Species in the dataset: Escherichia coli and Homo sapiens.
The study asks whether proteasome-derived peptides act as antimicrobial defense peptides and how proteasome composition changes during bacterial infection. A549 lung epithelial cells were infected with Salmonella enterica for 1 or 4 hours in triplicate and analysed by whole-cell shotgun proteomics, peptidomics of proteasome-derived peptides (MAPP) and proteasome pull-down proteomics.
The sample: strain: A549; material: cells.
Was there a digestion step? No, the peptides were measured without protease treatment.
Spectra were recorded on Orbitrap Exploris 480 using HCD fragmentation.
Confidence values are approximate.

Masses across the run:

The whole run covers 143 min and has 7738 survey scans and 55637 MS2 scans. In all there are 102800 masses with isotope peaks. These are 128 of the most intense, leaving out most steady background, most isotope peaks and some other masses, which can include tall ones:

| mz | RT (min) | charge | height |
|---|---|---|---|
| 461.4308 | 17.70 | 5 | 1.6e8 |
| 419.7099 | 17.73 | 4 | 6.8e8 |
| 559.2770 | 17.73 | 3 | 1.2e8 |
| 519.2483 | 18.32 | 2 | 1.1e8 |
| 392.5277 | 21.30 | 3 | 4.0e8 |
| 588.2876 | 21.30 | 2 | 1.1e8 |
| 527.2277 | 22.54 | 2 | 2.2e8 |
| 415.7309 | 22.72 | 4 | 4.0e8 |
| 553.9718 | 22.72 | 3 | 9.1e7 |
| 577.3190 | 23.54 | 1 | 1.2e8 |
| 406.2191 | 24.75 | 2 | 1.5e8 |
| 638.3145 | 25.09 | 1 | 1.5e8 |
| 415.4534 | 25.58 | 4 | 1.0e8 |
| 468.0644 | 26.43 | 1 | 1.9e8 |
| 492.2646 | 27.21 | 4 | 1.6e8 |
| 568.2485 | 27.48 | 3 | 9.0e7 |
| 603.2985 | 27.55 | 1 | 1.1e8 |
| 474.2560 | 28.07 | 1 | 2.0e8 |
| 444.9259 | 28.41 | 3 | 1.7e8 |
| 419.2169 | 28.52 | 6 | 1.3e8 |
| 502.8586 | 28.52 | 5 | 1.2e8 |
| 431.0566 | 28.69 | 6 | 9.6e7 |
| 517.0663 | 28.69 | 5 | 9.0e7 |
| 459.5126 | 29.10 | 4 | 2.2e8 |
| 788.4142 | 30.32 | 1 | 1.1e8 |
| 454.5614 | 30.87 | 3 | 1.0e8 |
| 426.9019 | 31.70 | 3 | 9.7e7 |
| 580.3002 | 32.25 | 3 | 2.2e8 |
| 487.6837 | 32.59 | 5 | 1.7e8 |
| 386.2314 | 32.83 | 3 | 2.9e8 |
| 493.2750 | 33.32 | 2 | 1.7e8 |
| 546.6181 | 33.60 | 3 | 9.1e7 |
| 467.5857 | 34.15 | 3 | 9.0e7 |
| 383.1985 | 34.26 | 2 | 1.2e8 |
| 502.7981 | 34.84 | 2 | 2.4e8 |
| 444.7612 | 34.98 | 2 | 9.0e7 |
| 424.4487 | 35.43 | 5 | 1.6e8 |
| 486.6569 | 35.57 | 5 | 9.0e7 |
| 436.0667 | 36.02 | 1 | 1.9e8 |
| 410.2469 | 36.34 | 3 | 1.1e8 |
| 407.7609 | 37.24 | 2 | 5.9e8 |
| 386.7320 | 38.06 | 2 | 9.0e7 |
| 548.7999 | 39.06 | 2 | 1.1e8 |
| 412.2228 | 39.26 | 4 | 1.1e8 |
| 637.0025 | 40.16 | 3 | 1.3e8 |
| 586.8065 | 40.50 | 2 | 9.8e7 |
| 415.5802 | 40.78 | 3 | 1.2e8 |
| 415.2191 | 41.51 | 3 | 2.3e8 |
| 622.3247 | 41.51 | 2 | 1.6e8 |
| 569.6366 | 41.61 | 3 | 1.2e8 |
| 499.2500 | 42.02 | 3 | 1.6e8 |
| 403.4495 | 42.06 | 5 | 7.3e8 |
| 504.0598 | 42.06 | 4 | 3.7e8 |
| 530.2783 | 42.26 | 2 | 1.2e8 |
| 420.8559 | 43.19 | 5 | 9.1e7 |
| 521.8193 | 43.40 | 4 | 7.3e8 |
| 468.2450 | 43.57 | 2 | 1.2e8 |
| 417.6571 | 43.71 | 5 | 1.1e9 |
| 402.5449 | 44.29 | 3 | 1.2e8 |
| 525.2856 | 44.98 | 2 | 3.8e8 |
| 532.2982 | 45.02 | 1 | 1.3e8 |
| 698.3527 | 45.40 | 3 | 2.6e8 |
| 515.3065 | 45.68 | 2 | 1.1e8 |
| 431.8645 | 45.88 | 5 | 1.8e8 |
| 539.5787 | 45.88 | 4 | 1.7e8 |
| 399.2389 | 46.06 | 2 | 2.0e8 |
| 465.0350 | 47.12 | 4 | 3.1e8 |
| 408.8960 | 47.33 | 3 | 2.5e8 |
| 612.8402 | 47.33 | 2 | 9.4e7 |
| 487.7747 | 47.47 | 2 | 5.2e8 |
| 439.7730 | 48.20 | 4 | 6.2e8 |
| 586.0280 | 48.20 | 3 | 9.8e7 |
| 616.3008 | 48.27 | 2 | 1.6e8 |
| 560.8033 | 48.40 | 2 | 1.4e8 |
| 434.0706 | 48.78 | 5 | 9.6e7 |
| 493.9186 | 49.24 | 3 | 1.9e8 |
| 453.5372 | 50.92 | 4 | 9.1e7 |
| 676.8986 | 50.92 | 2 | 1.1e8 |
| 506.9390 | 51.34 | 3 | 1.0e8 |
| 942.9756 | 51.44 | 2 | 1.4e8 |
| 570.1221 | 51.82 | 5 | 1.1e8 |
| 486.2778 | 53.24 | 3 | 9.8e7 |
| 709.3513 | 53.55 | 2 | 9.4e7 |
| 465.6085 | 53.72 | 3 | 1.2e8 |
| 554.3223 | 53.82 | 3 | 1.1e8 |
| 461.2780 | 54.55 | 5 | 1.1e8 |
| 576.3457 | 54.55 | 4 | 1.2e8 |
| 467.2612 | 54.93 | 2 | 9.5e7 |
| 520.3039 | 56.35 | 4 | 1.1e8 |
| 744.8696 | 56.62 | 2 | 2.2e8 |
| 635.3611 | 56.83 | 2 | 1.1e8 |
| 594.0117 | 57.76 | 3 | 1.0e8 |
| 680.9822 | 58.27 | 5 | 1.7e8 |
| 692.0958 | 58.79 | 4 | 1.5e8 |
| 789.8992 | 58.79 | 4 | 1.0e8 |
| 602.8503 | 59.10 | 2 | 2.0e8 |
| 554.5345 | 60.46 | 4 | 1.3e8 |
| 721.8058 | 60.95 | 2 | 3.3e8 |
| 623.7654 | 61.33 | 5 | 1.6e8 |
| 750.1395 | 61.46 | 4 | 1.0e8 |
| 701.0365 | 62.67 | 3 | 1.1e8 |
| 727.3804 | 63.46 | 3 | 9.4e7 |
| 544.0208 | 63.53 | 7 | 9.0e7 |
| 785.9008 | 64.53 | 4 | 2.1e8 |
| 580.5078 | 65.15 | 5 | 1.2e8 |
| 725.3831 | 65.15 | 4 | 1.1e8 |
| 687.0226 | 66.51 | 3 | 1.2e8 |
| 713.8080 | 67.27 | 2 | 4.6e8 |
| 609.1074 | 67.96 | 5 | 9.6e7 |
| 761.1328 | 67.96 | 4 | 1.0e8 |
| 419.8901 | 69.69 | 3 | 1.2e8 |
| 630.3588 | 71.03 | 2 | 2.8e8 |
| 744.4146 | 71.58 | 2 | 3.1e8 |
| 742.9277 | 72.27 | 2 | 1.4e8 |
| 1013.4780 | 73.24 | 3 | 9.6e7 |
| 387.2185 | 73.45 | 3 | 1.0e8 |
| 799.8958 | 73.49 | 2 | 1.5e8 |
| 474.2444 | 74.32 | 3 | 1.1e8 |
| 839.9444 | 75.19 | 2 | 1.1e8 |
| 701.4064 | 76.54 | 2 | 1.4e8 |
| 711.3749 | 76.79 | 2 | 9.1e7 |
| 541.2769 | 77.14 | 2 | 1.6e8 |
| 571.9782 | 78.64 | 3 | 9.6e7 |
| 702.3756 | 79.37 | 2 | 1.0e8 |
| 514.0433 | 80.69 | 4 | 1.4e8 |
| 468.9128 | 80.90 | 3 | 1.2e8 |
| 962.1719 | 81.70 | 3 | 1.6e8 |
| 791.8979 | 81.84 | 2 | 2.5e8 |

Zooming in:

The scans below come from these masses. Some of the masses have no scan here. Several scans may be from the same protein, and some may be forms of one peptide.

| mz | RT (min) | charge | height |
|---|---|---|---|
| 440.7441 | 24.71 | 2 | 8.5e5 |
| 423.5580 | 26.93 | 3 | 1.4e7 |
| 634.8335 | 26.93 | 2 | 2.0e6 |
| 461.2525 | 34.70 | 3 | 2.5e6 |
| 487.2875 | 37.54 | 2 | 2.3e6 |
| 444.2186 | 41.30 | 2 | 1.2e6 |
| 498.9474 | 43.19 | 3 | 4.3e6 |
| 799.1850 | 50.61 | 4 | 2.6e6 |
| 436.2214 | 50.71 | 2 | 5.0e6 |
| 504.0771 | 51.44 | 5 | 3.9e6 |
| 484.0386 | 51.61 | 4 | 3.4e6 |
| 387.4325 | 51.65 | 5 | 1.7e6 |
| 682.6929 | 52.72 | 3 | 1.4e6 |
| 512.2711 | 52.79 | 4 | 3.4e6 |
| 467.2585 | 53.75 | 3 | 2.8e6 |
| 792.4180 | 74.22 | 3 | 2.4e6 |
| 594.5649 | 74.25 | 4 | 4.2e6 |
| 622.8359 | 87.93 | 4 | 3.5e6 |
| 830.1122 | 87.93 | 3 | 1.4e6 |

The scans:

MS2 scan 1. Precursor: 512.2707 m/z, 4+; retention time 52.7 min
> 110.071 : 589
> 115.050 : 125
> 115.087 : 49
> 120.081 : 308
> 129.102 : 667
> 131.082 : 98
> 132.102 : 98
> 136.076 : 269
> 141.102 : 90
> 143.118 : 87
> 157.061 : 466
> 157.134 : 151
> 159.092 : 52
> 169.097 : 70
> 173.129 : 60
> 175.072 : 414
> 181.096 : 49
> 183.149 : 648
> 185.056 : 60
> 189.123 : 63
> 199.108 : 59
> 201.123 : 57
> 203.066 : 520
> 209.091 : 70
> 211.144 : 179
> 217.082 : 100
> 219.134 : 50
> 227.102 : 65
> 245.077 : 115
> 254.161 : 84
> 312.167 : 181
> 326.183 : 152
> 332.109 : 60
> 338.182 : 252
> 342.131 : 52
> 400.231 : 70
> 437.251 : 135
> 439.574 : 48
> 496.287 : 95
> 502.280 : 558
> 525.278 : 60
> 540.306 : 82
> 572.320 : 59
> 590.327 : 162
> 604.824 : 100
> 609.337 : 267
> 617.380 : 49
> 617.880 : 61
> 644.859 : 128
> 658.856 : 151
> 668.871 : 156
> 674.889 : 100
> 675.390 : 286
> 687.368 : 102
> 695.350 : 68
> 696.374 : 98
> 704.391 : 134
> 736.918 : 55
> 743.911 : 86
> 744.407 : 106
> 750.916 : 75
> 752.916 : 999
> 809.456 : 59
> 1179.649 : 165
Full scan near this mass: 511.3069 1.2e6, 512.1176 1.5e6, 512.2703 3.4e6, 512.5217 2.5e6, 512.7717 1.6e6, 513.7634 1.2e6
Matched peaks:
ion	m/z
H immonium	110.07
y1	132.10
a2	175.07
b2-H2O	185.06
y2	189.12
b2	203.07
y3	326.18
b3	332.11
internal DEP	342.13
y15+++	502.28
y6	525.28
y11++	540.31
y17+++	572.32
y12++	604.82
y13++	668.87
y14++	704.39
y15-H2O++	743.91
y15-NH3++	744.41
y15++	752.92
y16++	809.46
Potential peptides:
1. SDEPIPAKELERGVAGAHGL - 99%

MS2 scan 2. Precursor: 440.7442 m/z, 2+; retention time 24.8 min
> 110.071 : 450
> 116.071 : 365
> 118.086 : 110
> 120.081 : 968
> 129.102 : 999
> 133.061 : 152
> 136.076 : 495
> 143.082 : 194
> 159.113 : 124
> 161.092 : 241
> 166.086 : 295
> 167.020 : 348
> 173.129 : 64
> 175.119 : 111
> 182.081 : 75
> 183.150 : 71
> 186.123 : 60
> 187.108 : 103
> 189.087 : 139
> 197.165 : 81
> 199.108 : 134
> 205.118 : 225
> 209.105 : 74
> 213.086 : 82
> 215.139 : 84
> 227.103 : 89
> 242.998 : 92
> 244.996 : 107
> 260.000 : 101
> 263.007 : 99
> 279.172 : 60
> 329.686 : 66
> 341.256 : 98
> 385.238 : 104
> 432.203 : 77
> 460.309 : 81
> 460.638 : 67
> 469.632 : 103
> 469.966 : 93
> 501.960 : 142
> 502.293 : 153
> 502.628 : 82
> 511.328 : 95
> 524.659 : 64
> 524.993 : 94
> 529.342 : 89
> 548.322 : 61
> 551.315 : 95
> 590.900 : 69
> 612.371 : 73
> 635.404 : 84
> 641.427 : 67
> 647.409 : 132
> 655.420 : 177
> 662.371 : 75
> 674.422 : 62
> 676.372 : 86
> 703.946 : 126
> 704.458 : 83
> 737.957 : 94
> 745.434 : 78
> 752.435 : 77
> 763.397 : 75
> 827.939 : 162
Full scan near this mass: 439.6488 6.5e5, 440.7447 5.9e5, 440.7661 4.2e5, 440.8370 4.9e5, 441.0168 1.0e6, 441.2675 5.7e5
Matched peaks:
ion	m/z
y1	118.09
y2-H2O	187.11
y2	205.12
b6-H2O++	329.69
b3	341.26
b5-H2O	511.33
b6-CH4SO	612.37
b6	676.37
b7	763.40
Potential peptides:
1. KVISTM[Oxidation]SV - 90%

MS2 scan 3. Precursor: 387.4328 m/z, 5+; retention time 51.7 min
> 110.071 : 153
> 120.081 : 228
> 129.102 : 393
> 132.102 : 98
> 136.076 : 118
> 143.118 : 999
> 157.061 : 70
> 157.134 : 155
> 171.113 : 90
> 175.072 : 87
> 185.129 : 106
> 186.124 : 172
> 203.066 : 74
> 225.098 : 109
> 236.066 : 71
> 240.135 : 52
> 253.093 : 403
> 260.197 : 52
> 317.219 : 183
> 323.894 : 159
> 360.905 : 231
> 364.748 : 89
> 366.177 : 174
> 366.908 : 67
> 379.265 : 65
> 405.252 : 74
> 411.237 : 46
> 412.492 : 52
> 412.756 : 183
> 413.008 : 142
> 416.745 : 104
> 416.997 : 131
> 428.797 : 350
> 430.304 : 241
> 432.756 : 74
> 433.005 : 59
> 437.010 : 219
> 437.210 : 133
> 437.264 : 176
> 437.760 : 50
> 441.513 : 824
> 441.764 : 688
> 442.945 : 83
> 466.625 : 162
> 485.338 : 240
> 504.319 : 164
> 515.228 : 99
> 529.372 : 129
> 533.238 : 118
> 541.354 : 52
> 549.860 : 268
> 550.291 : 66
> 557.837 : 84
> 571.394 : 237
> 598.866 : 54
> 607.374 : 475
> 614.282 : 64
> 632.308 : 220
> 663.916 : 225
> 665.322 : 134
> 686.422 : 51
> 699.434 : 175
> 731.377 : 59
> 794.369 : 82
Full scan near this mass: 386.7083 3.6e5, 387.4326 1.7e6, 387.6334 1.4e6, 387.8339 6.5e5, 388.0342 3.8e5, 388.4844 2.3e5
Matched peaks:
ion	m/z
H immonium	110.07
a2	143.12
b2	171.11
y8+++	323.89
y6++	364.75
internal IDH	366.18
y9+++	366.91
y10+++	405.25
y7++	428.80
y11+++	442.95
y12+++	466.63
y8++	485.34
y13+++	504.32
y9++	549.86
y10-NH3++	598.87
y10++	607.37
y11++	663.92
y12++	699.43
Potential peptides:
1. GIDHLALDEIKKRGIRV - 99%

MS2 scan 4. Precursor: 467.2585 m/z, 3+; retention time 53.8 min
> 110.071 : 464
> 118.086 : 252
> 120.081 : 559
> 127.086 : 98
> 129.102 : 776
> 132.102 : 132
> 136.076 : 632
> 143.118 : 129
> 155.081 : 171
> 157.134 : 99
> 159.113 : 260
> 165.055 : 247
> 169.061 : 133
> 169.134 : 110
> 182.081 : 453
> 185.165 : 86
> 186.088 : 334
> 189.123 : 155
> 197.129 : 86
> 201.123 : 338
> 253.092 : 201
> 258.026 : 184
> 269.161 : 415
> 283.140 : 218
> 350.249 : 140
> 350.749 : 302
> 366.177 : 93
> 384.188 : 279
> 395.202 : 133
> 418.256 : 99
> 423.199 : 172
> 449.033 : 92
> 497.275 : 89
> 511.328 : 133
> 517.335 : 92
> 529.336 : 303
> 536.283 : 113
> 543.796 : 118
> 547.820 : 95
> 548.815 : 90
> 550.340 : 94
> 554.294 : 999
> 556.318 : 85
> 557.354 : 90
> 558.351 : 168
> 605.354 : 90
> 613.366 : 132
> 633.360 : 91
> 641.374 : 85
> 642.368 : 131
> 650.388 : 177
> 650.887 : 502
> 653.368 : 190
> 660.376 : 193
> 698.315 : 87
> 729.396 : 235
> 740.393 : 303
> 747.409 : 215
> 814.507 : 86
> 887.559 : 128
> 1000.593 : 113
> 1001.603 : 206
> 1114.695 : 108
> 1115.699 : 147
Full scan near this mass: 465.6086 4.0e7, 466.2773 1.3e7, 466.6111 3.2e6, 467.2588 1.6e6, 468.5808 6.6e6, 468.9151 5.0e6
Matched peaks:
ion	m/z
H immonium	110.07
y1	132.10
y2	269.16
y3-H2O	366.18
y3	384.19
internal GIDH	423.20
y4	497.28
b5-H2O	511.33
b5	529.34
y5-H2O	536.28
y5	554.29
b6-H2O	642.37
y6	653.37
b6	660.38
b7-H2O	729.40
y7	740.39
b7	747.41
Potential peptides:
1. KVISTMSVGIDHL - 99%

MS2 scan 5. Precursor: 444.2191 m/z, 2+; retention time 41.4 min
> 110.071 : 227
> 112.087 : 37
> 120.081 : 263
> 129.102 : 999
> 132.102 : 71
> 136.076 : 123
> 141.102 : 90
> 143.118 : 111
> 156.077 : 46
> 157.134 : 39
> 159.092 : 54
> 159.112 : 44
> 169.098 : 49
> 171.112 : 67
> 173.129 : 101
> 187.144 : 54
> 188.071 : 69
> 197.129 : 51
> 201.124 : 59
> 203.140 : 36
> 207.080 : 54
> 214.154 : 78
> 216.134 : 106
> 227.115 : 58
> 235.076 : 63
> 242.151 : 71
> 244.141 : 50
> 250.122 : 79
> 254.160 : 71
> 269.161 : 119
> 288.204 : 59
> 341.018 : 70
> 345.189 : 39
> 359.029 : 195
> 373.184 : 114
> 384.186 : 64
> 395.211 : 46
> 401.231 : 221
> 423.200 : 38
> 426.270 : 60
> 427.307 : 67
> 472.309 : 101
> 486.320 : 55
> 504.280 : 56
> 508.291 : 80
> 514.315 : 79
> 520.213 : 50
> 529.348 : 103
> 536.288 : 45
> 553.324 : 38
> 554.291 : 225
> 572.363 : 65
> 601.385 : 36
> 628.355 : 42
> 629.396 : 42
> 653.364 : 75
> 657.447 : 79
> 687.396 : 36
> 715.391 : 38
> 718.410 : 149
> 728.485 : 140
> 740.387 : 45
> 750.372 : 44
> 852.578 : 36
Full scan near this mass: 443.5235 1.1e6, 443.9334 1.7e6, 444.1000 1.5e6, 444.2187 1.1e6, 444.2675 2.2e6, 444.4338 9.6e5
Relative to scan 4, this peptide measures about 512.33 Da lighter. The peaks in common include scan 4's y1, y2, y3, y5, y6 and y7. Moved by the same mass: scan 4's b7 to 235.08 (b2 here).
Matched peaks:
ion	m/z
H immonium	110.07
y1	132.10
a2	207.08
b2	235.08
y2	269.16
y3	384.19
y5-H2O	536.29
y5	554.29
y6	653.36
y7	740.39
Potential peptides:
1. M[Oxidation]SVGIDHL - 99%

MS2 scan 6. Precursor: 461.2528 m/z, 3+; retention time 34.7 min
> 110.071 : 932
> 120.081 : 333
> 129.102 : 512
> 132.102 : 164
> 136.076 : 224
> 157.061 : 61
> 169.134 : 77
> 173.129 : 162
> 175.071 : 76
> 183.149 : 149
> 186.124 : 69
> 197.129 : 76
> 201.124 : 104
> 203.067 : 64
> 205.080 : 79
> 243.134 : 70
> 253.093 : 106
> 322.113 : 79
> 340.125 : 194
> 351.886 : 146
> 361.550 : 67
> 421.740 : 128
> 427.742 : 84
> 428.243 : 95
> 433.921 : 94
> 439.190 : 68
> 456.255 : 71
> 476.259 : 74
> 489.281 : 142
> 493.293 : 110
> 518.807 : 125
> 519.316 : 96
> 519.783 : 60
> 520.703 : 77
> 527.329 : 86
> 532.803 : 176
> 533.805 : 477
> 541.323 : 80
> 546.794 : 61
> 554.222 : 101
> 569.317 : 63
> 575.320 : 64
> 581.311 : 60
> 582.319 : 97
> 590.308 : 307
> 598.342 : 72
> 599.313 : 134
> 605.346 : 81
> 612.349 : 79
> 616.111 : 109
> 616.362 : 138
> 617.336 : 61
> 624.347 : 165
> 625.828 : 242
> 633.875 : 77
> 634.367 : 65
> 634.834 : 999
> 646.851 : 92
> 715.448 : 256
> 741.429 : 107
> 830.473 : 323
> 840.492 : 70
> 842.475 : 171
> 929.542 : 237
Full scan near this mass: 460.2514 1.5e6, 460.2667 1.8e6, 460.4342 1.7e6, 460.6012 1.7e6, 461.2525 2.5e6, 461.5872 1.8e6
Matched peaks:
ion	m/z
H immonium	110.07
a2	173.13
internal SD-CO	175.07
b2	201.12
internal SD	203.07
y2	205.08
internal DH	253.09
internal SDH-H2O	322.11
internal SDH	340.13
b8++	476.26
y9++	533.81
y11-H2O++	625.83
y11++	634.83
b11++	646.85
y6	715.45
y7	830.47
y8	929.54
Potential peptides:
1. LSDHVDKRILDA - 99%

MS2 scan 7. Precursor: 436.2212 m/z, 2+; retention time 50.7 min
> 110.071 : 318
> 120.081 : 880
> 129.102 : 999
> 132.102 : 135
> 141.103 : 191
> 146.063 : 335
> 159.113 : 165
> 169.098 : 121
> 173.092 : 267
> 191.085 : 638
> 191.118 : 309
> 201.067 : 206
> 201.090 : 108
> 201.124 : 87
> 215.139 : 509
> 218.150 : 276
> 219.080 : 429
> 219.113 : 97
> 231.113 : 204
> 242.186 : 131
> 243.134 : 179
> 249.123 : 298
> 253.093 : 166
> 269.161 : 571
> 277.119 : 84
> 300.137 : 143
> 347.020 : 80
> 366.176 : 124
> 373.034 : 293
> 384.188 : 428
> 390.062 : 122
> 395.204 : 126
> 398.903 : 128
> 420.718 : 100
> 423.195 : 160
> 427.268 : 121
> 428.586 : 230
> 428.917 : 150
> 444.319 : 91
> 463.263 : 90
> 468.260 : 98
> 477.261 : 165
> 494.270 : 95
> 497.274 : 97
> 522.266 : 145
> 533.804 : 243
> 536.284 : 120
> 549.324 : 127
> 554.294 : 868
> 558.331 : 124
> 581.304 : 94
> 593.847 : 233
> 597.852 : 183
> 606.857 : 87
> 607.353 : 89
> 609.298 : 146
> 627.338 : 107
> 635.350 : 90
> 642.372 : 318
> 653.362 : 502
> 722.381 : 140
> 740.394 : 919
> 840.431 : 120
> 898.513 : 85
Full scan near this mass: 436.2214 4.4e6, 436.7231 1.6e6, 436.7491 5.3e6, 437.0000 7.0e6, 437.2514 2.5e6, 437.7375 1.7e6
Compared with scan 5, this peptide measures about 16.00 Da lighter. Shared peaks include that scan's y1, y2, y3, y5, y6 and y7. Moved by the same mass: scan 5's b2 to 219.08.
Matched peaks:
ion	m/z
H immonium	110.07
y1	132.10
a2	191.09
b2-H2O	201.07
b2	219.08
y2	269.16
b3-H2O	300.14
y3-H2O	366.18
y3	384.19
y4	497.27
y5-H2O	536.28
y5	554.29
y6-H2O	635.35
y6	653.36
y7-H2O	722.38
y7	740.39
Potential peptides:
1. MSVGIDHL - 99%

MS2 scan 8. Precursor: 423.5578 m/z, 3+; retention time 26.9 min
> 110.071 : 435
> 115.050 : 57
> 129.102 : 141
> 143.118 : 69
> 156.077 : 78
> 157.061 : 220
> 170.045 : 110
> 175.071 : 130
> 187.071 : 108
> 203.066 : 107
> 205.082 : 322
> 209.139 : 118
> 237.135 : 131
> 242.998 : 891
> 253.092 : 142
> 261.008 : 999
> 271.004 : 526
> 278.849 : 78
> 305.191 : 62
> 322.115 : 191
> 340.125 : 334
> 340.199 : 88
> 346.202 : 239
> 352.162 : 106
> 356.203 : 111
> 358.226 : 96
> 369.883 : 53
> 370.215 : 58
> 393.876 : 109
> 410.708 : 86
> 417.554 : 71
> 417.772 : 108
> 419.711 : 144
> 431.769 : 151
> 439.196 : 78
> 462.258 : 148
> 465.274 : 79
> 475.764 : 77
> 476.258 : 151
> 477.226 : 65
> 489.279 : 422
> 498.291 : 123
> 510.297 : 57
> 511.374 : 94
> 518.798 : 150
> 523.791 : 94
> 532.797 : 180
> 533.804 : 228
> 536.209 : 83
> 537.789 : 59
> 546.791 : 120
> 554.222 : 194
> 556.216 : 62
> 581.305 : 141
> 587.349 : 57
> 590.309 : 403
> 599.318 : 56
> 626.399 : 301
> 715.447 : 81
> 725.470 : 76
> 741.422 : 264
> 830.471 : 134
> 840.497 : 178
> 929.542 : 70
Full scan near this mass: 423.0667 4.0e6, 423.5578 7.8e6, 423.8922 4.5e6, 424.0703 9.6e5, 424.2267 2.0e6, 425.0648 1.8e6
Compared with scan 6, this peptide measures about 113.09 Da lighter. Recurring here: that scan's y2, y6, y7, y8 and y9++. Shifted by that mass, divided by the ion's charge: scan 6's b8++ to 419.71 (b7++ here), b11++ to 590.31 (b10++ here).
Matched peaks:
ion	m/z
H immonium	110.07
a2	175.07
y2-H2O	187.07
b2	203.07
y2	205.08
b3-H2O	322.12
b3	340.13
internal DHV	352.16
y9+++	356.20
y6++	358.23
b7-H2O++	410.71
precursor-H2O+++	417.55
b7++	419.71
b4	439.20
y8++	465.27
b8++	476.26
internal KRIL	511.37
b9-H2O++	523.79
b9++	532.80
y9++	533.80
b5-H2O	536.21
b5	554.22
b10-H2O++	581.31
y5	587.35
b10++	590.31
y6	715.45
y7	830.47
y8	929.54
Potential peptides:
1. SDHVDKRILDA - 99%

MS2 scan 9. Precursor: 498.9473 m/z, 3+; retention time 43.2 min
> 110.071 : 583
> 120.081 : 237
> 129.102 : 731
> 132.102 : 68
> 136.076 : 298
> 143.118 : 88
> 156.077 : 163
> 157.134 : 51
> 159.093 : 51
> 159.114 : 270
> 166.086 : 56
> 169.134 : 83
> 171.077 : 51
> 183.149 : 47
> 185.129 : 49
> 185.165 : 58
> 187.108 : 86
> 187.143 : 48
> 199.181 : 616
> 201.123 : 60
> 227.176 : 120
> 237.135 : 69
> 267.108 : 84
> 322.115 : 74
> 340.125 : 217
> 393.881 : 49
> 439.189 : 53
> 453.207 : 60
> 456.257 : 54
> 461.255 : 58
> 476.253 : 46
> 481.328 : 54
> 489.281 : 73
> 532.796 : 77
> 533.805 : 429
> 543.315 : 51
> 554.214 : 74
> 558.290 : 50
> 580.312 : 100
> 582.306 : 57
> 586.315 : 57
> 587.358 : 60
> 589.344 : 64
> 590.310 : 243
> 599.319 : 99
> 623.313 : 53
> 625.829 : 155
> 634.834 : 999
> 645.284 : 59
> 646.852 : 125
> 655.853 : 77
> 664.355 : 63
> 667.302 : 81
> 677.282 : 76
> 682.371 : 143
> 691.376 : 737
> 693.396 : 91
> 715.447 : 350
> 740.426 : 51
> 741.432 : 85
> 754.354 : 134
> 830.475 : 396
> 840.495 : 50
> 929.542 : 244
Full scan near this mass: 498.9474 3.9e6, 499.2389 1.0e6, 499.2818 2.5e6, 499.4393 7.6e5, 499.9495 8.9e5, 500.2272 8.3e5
Compared with scan 6, the neutral mass is about 113.08 Da heavier. Shared peaks include that scan's y6, y7, y8, y9++ and y11++. Shifted by that mass, divided by the ion's charge: that scan's b8++ to 532.80 (b9++ here).
Matched peaks:
ion	m/z
H immonium	110.07
a2	199.18
internal LS	201.12
b2	227.18
internal HV	237.14
internal SDH-H2O	322.12
internal SDH	340.13
internal LSDH	453.21
y12+++	461.26
b9++	532.80
y9++	533.81
y5	587.36
b10++	589.34
y11-H2O++	625.83
y11++	634.83
y12-H2O++	682.37
y12++	691.38
y6	715.45
y7	830.48
y8	929.54
Potential peptides:
1. LLSDHVDKRILDA - 95%

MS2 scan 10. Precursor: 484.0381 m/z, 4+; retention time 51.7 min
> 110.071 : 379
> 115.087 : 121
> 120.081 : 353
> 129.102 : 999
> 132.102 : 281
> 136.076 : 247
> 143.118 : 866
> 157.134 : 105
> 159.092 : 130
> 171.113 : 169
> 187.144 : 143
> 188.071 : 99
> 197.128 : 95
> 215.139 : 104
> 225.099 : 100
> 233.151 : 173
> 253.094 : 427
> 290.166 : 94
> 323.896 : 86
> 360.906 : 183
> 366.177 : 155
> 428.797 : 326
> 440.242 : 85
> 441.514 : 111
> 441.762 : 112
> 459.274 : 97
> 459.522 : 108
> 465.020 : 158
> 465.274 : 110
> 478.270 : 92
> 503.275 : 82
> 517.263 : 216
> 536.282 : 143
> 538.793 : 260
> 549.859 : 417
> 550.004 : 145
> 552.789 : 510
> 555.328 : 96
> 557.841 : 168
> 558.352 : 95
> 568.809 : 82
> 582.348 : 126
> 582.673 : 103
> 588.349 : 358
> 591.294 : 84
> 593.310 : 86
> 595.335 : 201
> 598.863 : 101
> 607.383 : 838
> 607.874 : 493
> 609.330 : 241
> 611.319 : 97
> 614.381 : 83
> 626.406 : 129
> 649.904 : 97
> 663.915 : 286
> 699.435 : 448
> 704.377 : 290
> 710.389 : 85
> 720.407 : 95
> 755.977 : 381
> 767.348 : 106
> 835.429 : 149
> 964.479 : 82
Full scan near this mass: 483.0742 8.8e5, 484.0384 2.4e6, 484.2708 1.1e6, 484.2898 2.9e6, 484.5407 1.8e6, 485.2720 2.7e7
The same neutral mass as scan 3, at another charge and at about the same time. Recurring here: scan 3's b2, y7++, y8+++, y9++, y11++ and y12++.
Matched peaks:
ion	m/z
H immonium	110.07
a2	143.12
b2	171.11
y8+++	323.90
internal IDH	366.18
y7++	428.80
y15++++	441.51
y15++++ isotope	441.76
b5	536.28
y9++	549.86
y14+++	550.00
y15+++	588.35
y10-NH3++	598.86
y11++	663.92
y12++	699.44
b7	720.41
y13++	755.98
b8	835.43
b9	964.48
Potential peptides:
1. GIDHLALDEIKKRGIRV - 99%

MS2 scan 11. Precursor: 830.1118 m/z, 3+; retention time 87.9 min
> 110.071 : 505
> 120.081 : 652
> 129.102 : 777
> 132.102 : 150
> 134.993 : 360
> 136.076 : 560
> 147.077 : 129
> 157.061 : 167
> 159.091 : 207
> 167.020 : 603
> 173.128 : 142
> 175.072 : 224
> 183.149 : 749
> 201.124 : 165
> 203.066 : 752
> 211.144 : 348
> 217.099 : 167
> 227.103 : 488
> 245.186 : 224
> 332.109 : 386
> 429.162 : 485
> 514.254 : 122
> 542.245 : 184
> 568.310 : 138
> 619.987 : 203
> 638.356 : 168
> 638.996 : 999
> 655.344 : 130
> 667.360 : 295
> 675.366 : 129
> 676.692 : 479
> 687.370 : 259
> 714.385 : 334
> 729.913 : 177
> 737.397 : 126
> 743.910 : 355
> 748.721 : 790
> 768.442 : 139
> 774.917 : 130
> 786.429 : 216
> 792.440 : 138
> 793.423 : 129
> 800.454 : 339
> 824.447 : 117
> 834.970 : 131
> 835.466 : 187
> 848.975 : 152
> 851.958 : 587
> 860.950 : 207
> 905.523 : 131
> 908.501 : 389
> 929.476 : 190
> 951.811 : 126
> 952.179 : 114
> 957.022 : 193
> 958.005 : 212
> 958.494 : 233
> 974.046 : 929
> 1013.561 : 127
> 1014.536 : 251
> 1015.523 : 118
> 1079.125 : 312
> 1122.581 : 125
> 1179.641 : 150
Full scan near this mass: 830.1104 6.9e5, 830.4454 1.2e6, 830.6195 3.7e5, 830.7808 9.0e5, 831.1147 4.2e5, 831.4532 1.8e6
Relative to scan 1, the neutral mass is about 442.26 Da heavier. Shared peaks include scan 1's b2, b3 and y1. Moved by the same mass, divided by the ion's charge: that scan's y3 to 768.44 (y7 here), y15++ to 974.05 (y19++ here).
Matched peaks:
ion	m/z
H immonium	110.07
y1	132.10
a2	175.07
b2	203.07
y2	245.19
b3	332.11
b4	429.16
a5	514.25
b5	542.25
y7	768.44
precursor-NH3+++	824.45
b17++	860.95
b18++	929.48
y19++	974.05
b20++	1014.54
y21++	1079.13
b22++	1122.58
Potential peptides:
1. SDEPIPAKELERGVAGAHGLLCLL - 90%

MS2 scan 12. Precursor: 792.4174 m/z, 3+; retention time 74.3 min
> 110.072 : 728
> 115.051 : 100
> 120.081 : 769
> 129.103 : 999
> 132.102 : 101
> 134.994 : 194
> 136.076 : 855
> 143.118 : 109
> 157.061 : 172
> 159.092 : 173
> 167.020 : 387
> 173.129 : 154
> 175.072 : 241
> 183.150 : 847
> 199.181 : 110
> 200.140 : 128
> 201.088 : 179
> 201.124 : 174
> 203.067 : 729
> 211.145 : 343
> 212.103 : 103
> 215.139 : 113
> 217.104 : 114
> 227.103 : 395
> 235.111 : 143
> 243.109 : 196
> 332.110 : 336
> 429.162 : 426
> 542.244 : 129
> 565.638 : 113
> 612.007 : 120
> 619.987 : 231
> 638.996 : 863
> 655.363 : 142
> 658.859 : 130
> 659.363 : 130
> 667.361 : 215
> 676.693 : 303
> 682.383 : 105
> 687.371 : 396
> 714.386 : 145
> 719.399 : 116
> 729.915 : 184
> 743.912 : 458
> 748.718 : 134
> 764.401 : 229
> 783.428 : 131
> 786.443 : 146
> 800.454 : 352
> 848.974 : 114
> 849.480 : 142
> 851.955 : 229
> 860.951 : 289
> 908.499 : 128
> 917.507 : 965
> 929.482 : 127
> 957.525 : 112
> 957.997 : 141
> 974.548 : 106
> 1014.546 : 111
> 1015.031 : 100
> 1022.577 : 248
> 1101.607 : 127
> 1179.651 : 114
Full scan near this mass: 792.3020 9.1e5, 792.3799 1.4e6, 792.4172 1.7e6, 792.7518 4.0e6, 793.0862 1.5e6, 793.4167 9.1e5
Against scan 11, the neutral mass is about 113.08 Da lighter. Shared peaks include scan 11's b2, b3, b4, b5, b17++, b18++, b20++ and y1. Shifted by that mass, divided by the ion's charge: scan 11's y7 to 655.36 (y6 here), y19++ to 917.51 (y18++ here), y21++ to 1022.58 (y20++ here).
Matched peaks:
ion	m/z
H immonium	110.07
y1	132.10
a2	175.07
b2	203.07
y2	235.11
b3	332.11
b4	429.16
b5	542.24
y6	655.36
y8	783.43
b17-H2O++	851.96
b17++	860.95
y18-H2O++	908.50
y18++	917.51
b18++	929.48
b19++	958.00
b20++	1014.55
y20++	1022.58
Potential peptides:
1. SDEPIPAKELERGVAGAHGLLCL - 99%

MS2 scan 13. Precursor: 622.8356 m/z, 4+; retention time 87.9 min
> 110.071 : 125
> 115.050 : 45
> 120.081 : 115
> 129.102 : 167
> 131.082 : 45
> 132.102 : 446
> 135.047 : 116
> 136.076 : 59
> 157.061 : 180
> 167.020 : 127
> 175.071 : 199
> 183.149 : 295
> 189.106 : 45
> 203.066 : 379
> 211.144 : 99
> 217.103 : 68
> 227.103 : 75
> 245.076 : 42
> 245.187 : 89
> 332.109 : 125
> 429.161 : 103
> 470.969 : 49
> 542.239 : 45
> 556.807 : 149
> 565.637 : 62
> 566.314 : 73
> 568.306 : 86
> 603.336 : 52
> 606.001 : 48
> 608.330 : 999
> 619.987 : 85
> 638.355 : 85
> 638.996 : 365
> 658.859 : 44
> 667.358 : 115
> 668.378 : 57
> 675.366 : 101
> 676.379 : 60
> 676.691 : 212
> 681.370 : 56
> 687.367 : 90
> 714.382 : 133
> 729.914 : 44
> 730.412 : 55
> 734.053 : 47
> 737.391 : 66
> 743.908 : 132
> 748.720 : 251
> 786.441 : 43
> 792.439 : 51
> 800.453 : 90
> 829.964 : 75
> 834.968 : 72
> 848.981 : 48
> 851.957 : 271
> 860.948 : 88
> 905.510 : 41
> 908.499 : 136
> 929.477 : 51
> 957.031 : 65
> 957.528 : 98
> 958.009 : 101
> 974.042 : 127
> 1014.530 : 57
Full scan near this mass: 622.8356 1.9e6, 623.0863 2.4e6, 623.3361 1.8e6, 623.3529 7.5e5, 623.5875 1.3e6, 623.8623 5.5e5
The same neutral mass as scan 11, at another charge and at about the same time. The peaks in common include scan 11's b3, b4, b17++, b18++, b20++, y1, y2 and y19++.
Matched peaks:
ion	m/z
H immonium	110.07
y1	132.10
a2	175.07
b2	203.07
y2	245.19
b3	332.11
b4	429.16
b18+++	619.99
b19+++	639.00
b20+++	676.69
b21+++	714.38
b22+++	748.72
b17++	860.95
b18++	929.48
y19++	974.04
b20++	1014.53
Potential peptides:
1. SDEPIPAKELERGVAGAHGLLCLL - 90%

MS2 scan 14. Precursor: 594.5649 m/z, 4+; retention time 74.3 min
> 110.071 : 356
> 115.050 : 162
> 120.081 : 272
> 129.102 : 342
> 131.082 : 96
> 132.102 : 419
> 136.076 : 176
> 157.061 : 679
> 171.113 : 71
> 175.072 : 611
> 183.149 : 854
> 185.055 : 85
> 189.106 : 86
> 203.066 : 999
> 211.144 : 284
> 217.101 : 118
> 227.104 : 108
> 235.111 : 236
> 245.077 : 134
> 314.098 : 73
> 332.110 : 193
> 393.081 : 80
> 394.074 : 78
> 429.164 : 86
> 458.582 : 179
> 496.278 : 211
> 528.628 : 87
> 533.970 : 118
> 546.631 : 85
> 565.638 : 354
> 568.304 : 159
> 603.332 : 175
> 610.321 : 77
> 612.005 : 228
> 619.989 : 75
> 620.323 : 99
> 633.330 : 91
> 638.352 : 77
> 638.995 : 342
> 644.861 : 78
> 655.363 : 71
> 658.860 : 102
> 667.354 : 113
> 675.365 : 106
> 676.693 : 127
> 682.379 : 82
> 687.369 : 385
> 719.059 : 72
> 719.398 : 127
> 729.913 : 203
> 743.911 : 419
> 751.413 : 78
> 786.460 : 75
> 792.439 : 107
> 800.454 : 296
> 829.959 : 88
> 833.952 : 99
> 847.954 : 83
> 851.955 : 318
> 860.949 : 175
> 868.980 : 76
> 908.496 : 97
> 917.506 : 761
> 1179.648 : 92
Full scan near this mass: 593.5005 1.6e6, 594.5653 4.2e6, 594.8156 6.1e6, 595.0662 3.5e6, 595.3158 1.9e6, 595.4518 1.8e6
Same neutral mass as scan 12, at another charge and at about the same time. The peaks in common include that scan's b2, b3, b4, b17++, y1, y2, y6 and y18++.
Matched peaks:
ion	m/z
H immonium	110.07
y1	132.10
internal VA	171.11
a2	175.07
internal PI-CO	183.15
b2-H2O	185.06
b2	203.07
internal PI	211.14
y2-H2O	217.10
internal EP	227.10
y2	235.11
internal DE	245.08
b3-H2O	314.10
b3	332.11
b4	429.16
y18+++	612.01
b18+++	619.99
b18+++ isotope	620.32
b19+++	639.00
y6	655.36
b20+++	676.69
b17++	860.95
y17++	868.98
y18-H2O++	908.50
y18++	917.51
Potential peptides:
1. SDEPIPAKELERGVAGAHGLLCL - 99%

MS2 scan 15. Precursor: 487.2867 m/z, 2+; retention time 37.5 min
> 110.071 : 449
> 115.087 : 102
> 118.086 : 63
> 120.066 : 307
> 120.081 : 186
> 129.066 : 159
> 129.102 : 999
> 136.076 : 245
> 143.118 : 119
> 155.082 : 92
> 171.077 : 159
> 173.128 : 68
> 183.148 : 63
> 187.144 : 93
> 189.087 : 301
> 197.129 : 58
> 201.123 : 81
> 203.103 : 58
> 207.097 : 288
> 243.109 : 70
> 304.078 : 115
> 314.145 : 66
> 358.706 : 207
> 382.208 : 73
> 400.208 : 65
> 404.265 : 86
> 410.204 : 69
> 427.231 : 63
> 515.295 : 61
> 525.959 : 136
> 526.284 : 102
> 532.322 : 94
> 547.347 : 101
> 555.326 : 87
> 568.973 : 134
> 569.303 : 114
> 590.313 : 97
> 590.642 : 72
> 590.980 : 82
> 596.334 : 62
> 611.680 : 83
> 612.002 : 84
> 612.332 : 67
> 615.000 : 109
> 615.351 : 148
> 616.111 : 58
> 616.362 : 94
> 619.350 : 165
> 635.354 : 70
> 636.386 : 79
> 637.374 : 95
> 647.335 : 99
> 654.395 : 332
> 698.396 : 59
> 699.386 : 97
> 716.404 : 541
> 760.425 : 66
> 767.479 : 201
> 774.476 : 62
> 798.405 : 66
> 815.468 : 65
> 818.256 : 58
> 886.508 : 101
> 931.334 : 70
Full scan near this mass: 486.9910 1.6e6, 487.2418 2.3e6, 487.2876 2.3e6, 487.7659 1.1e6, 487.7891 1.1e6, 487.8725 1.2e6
Matched peaks:
ion	m/z
y1	120.07
b2	129.07
y2-H2O	189.09
y2	207.10
internal GAN	243.11
b4	314.15
b5-NH3	410.20
b5	427.23
y5	547.35
b6	555.33
b7-H2O	636.39
b7-NH3	637.37
b7	654.40
b8	767.48
y7	774.48
Potential peptides:
1. AGANLKVIST - 99%

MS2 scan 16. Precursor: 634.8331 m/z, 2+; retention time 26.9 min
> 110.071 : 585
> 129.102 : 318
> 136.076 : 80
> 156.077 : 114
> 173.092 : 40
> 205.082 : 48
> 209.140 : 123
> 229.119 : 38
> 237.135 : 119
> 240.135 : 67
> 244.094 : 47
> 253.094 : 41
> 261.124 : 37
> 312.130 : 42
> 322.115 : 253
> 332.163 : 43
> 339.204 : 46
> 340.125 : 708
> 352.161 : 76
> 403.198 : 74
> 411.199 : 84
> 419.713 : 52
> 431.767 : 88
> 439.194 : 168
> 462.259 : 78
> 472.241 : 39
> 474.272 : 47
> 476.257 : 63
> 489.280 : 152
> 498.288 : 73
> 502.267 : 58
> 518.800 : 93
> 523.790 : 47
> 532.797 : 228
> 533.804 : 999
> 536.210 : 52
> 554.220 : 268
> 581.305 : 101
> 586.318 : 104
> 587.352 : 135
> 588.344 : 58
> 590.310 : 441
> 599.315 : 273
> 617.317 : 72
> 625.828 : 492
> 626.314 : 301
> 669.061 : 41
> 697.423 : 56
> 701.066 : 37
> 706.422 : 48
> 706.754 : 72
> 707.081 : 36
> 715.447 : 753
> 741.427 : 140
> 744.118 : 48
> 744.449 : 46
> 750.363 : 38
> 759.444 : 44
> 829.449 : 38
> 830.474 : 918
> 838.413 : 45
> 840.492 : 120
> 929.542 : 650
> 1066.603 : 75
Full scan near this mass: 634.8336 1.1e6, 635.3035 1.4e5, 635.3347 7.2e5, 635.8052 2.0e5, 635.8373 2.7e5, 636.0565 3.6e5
Same neutral mass as scan 8, at another charge and at about the same time. Shared peaks include that scan's b9++, b10++, y2, y5, y6, y7, y8 and y9++.
Matched peaks:
ion	m/z
H immonium	110.07
y2	205.08
internal HV-CO	209.14
internal LD	229.12
internal HV	237.14
internal DH	253.09
a3	312.13
b3-H2O	322.12
b3	340.13
internal DHV	352.16
b7-NH3++	411.20
b7++	419.71
b4	439.19
b8++	476.26
b9-H2O++	523.79
b9++	532.80
y9++	533.80
b5-H2O	536.21
b5	554.22
b10-H2O++	581.31
y5	587.35
b10++	590.31
precursor-H2O++	625.83
y6	715.45
y7	830.47
b7	838.41
y8	929.54
y9	1066.60
Potential peptides:
1. SDHVDKRILDA - 99%

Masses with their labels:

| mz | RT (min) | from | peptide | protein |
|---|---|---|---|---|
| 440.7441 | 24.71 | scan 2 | KVISTM[Oxidation]SV | GRHPR |
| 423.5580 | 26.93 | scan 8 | SDHVDKRILDA | GRHPR |
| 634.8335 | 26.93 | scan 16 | SDHVDKRILDA | GRHPR |
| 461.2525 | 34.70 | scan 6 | LSDHVDKRILDA | GRHPR |
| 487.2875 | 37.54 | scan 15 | AGANLKVIST | GRHPR |
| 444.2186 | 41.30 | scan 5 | M[Oxidation]SVGIDHL | GRHPR |
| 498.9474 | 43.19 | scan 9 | LLSDHVDKRILDA | GRHPR |
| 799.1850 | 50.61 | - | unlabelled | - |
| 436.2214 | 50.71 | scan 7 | MSVGIDHL | GRHPR |
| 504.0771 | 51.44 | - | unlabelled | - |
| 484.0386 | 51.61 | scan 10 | GIDHLALDEIKKRGIRV | GRHPR |
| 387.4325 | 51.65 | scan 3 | GIDHLALDEIKKRGIRV | GRHPR |
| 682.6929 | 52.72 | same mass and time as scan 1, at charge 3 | SDEPIPAKELERGVAGAHGL | GRHPR |
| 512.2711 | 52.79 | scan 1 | SDEPIPAKELERGVAGAHGL | GRHPR |
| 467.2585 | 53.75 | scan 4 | KVISTMSVGIDHL | GRHPR |
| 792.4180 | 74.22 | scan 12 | SDEPIPAKELERGVAGAHGLLCL | GRHPR |
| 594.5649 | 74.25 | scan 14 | SDEPIPAKELERGVAGAHGLLCL | GRHPR |
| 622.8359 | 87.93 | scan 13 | SDEPIPAKELERGVAGAHGLLCLL | GRHPR |
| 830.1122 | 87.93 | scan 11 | SDEPIPAKELERGVAGAHGLLCLL | GRHPR |

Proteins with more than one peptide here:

- Scans 1, 2, 3, 4, 5, 6, 7, 8, 9, 10, 11, 12, 13, 14, 15 and 16: 11 peptides of Glyoxylate reductase/hydroxypyruvate reductase (GRHPR, Q9UBQ7). These scans cover residues 36-100 of its 328 residues.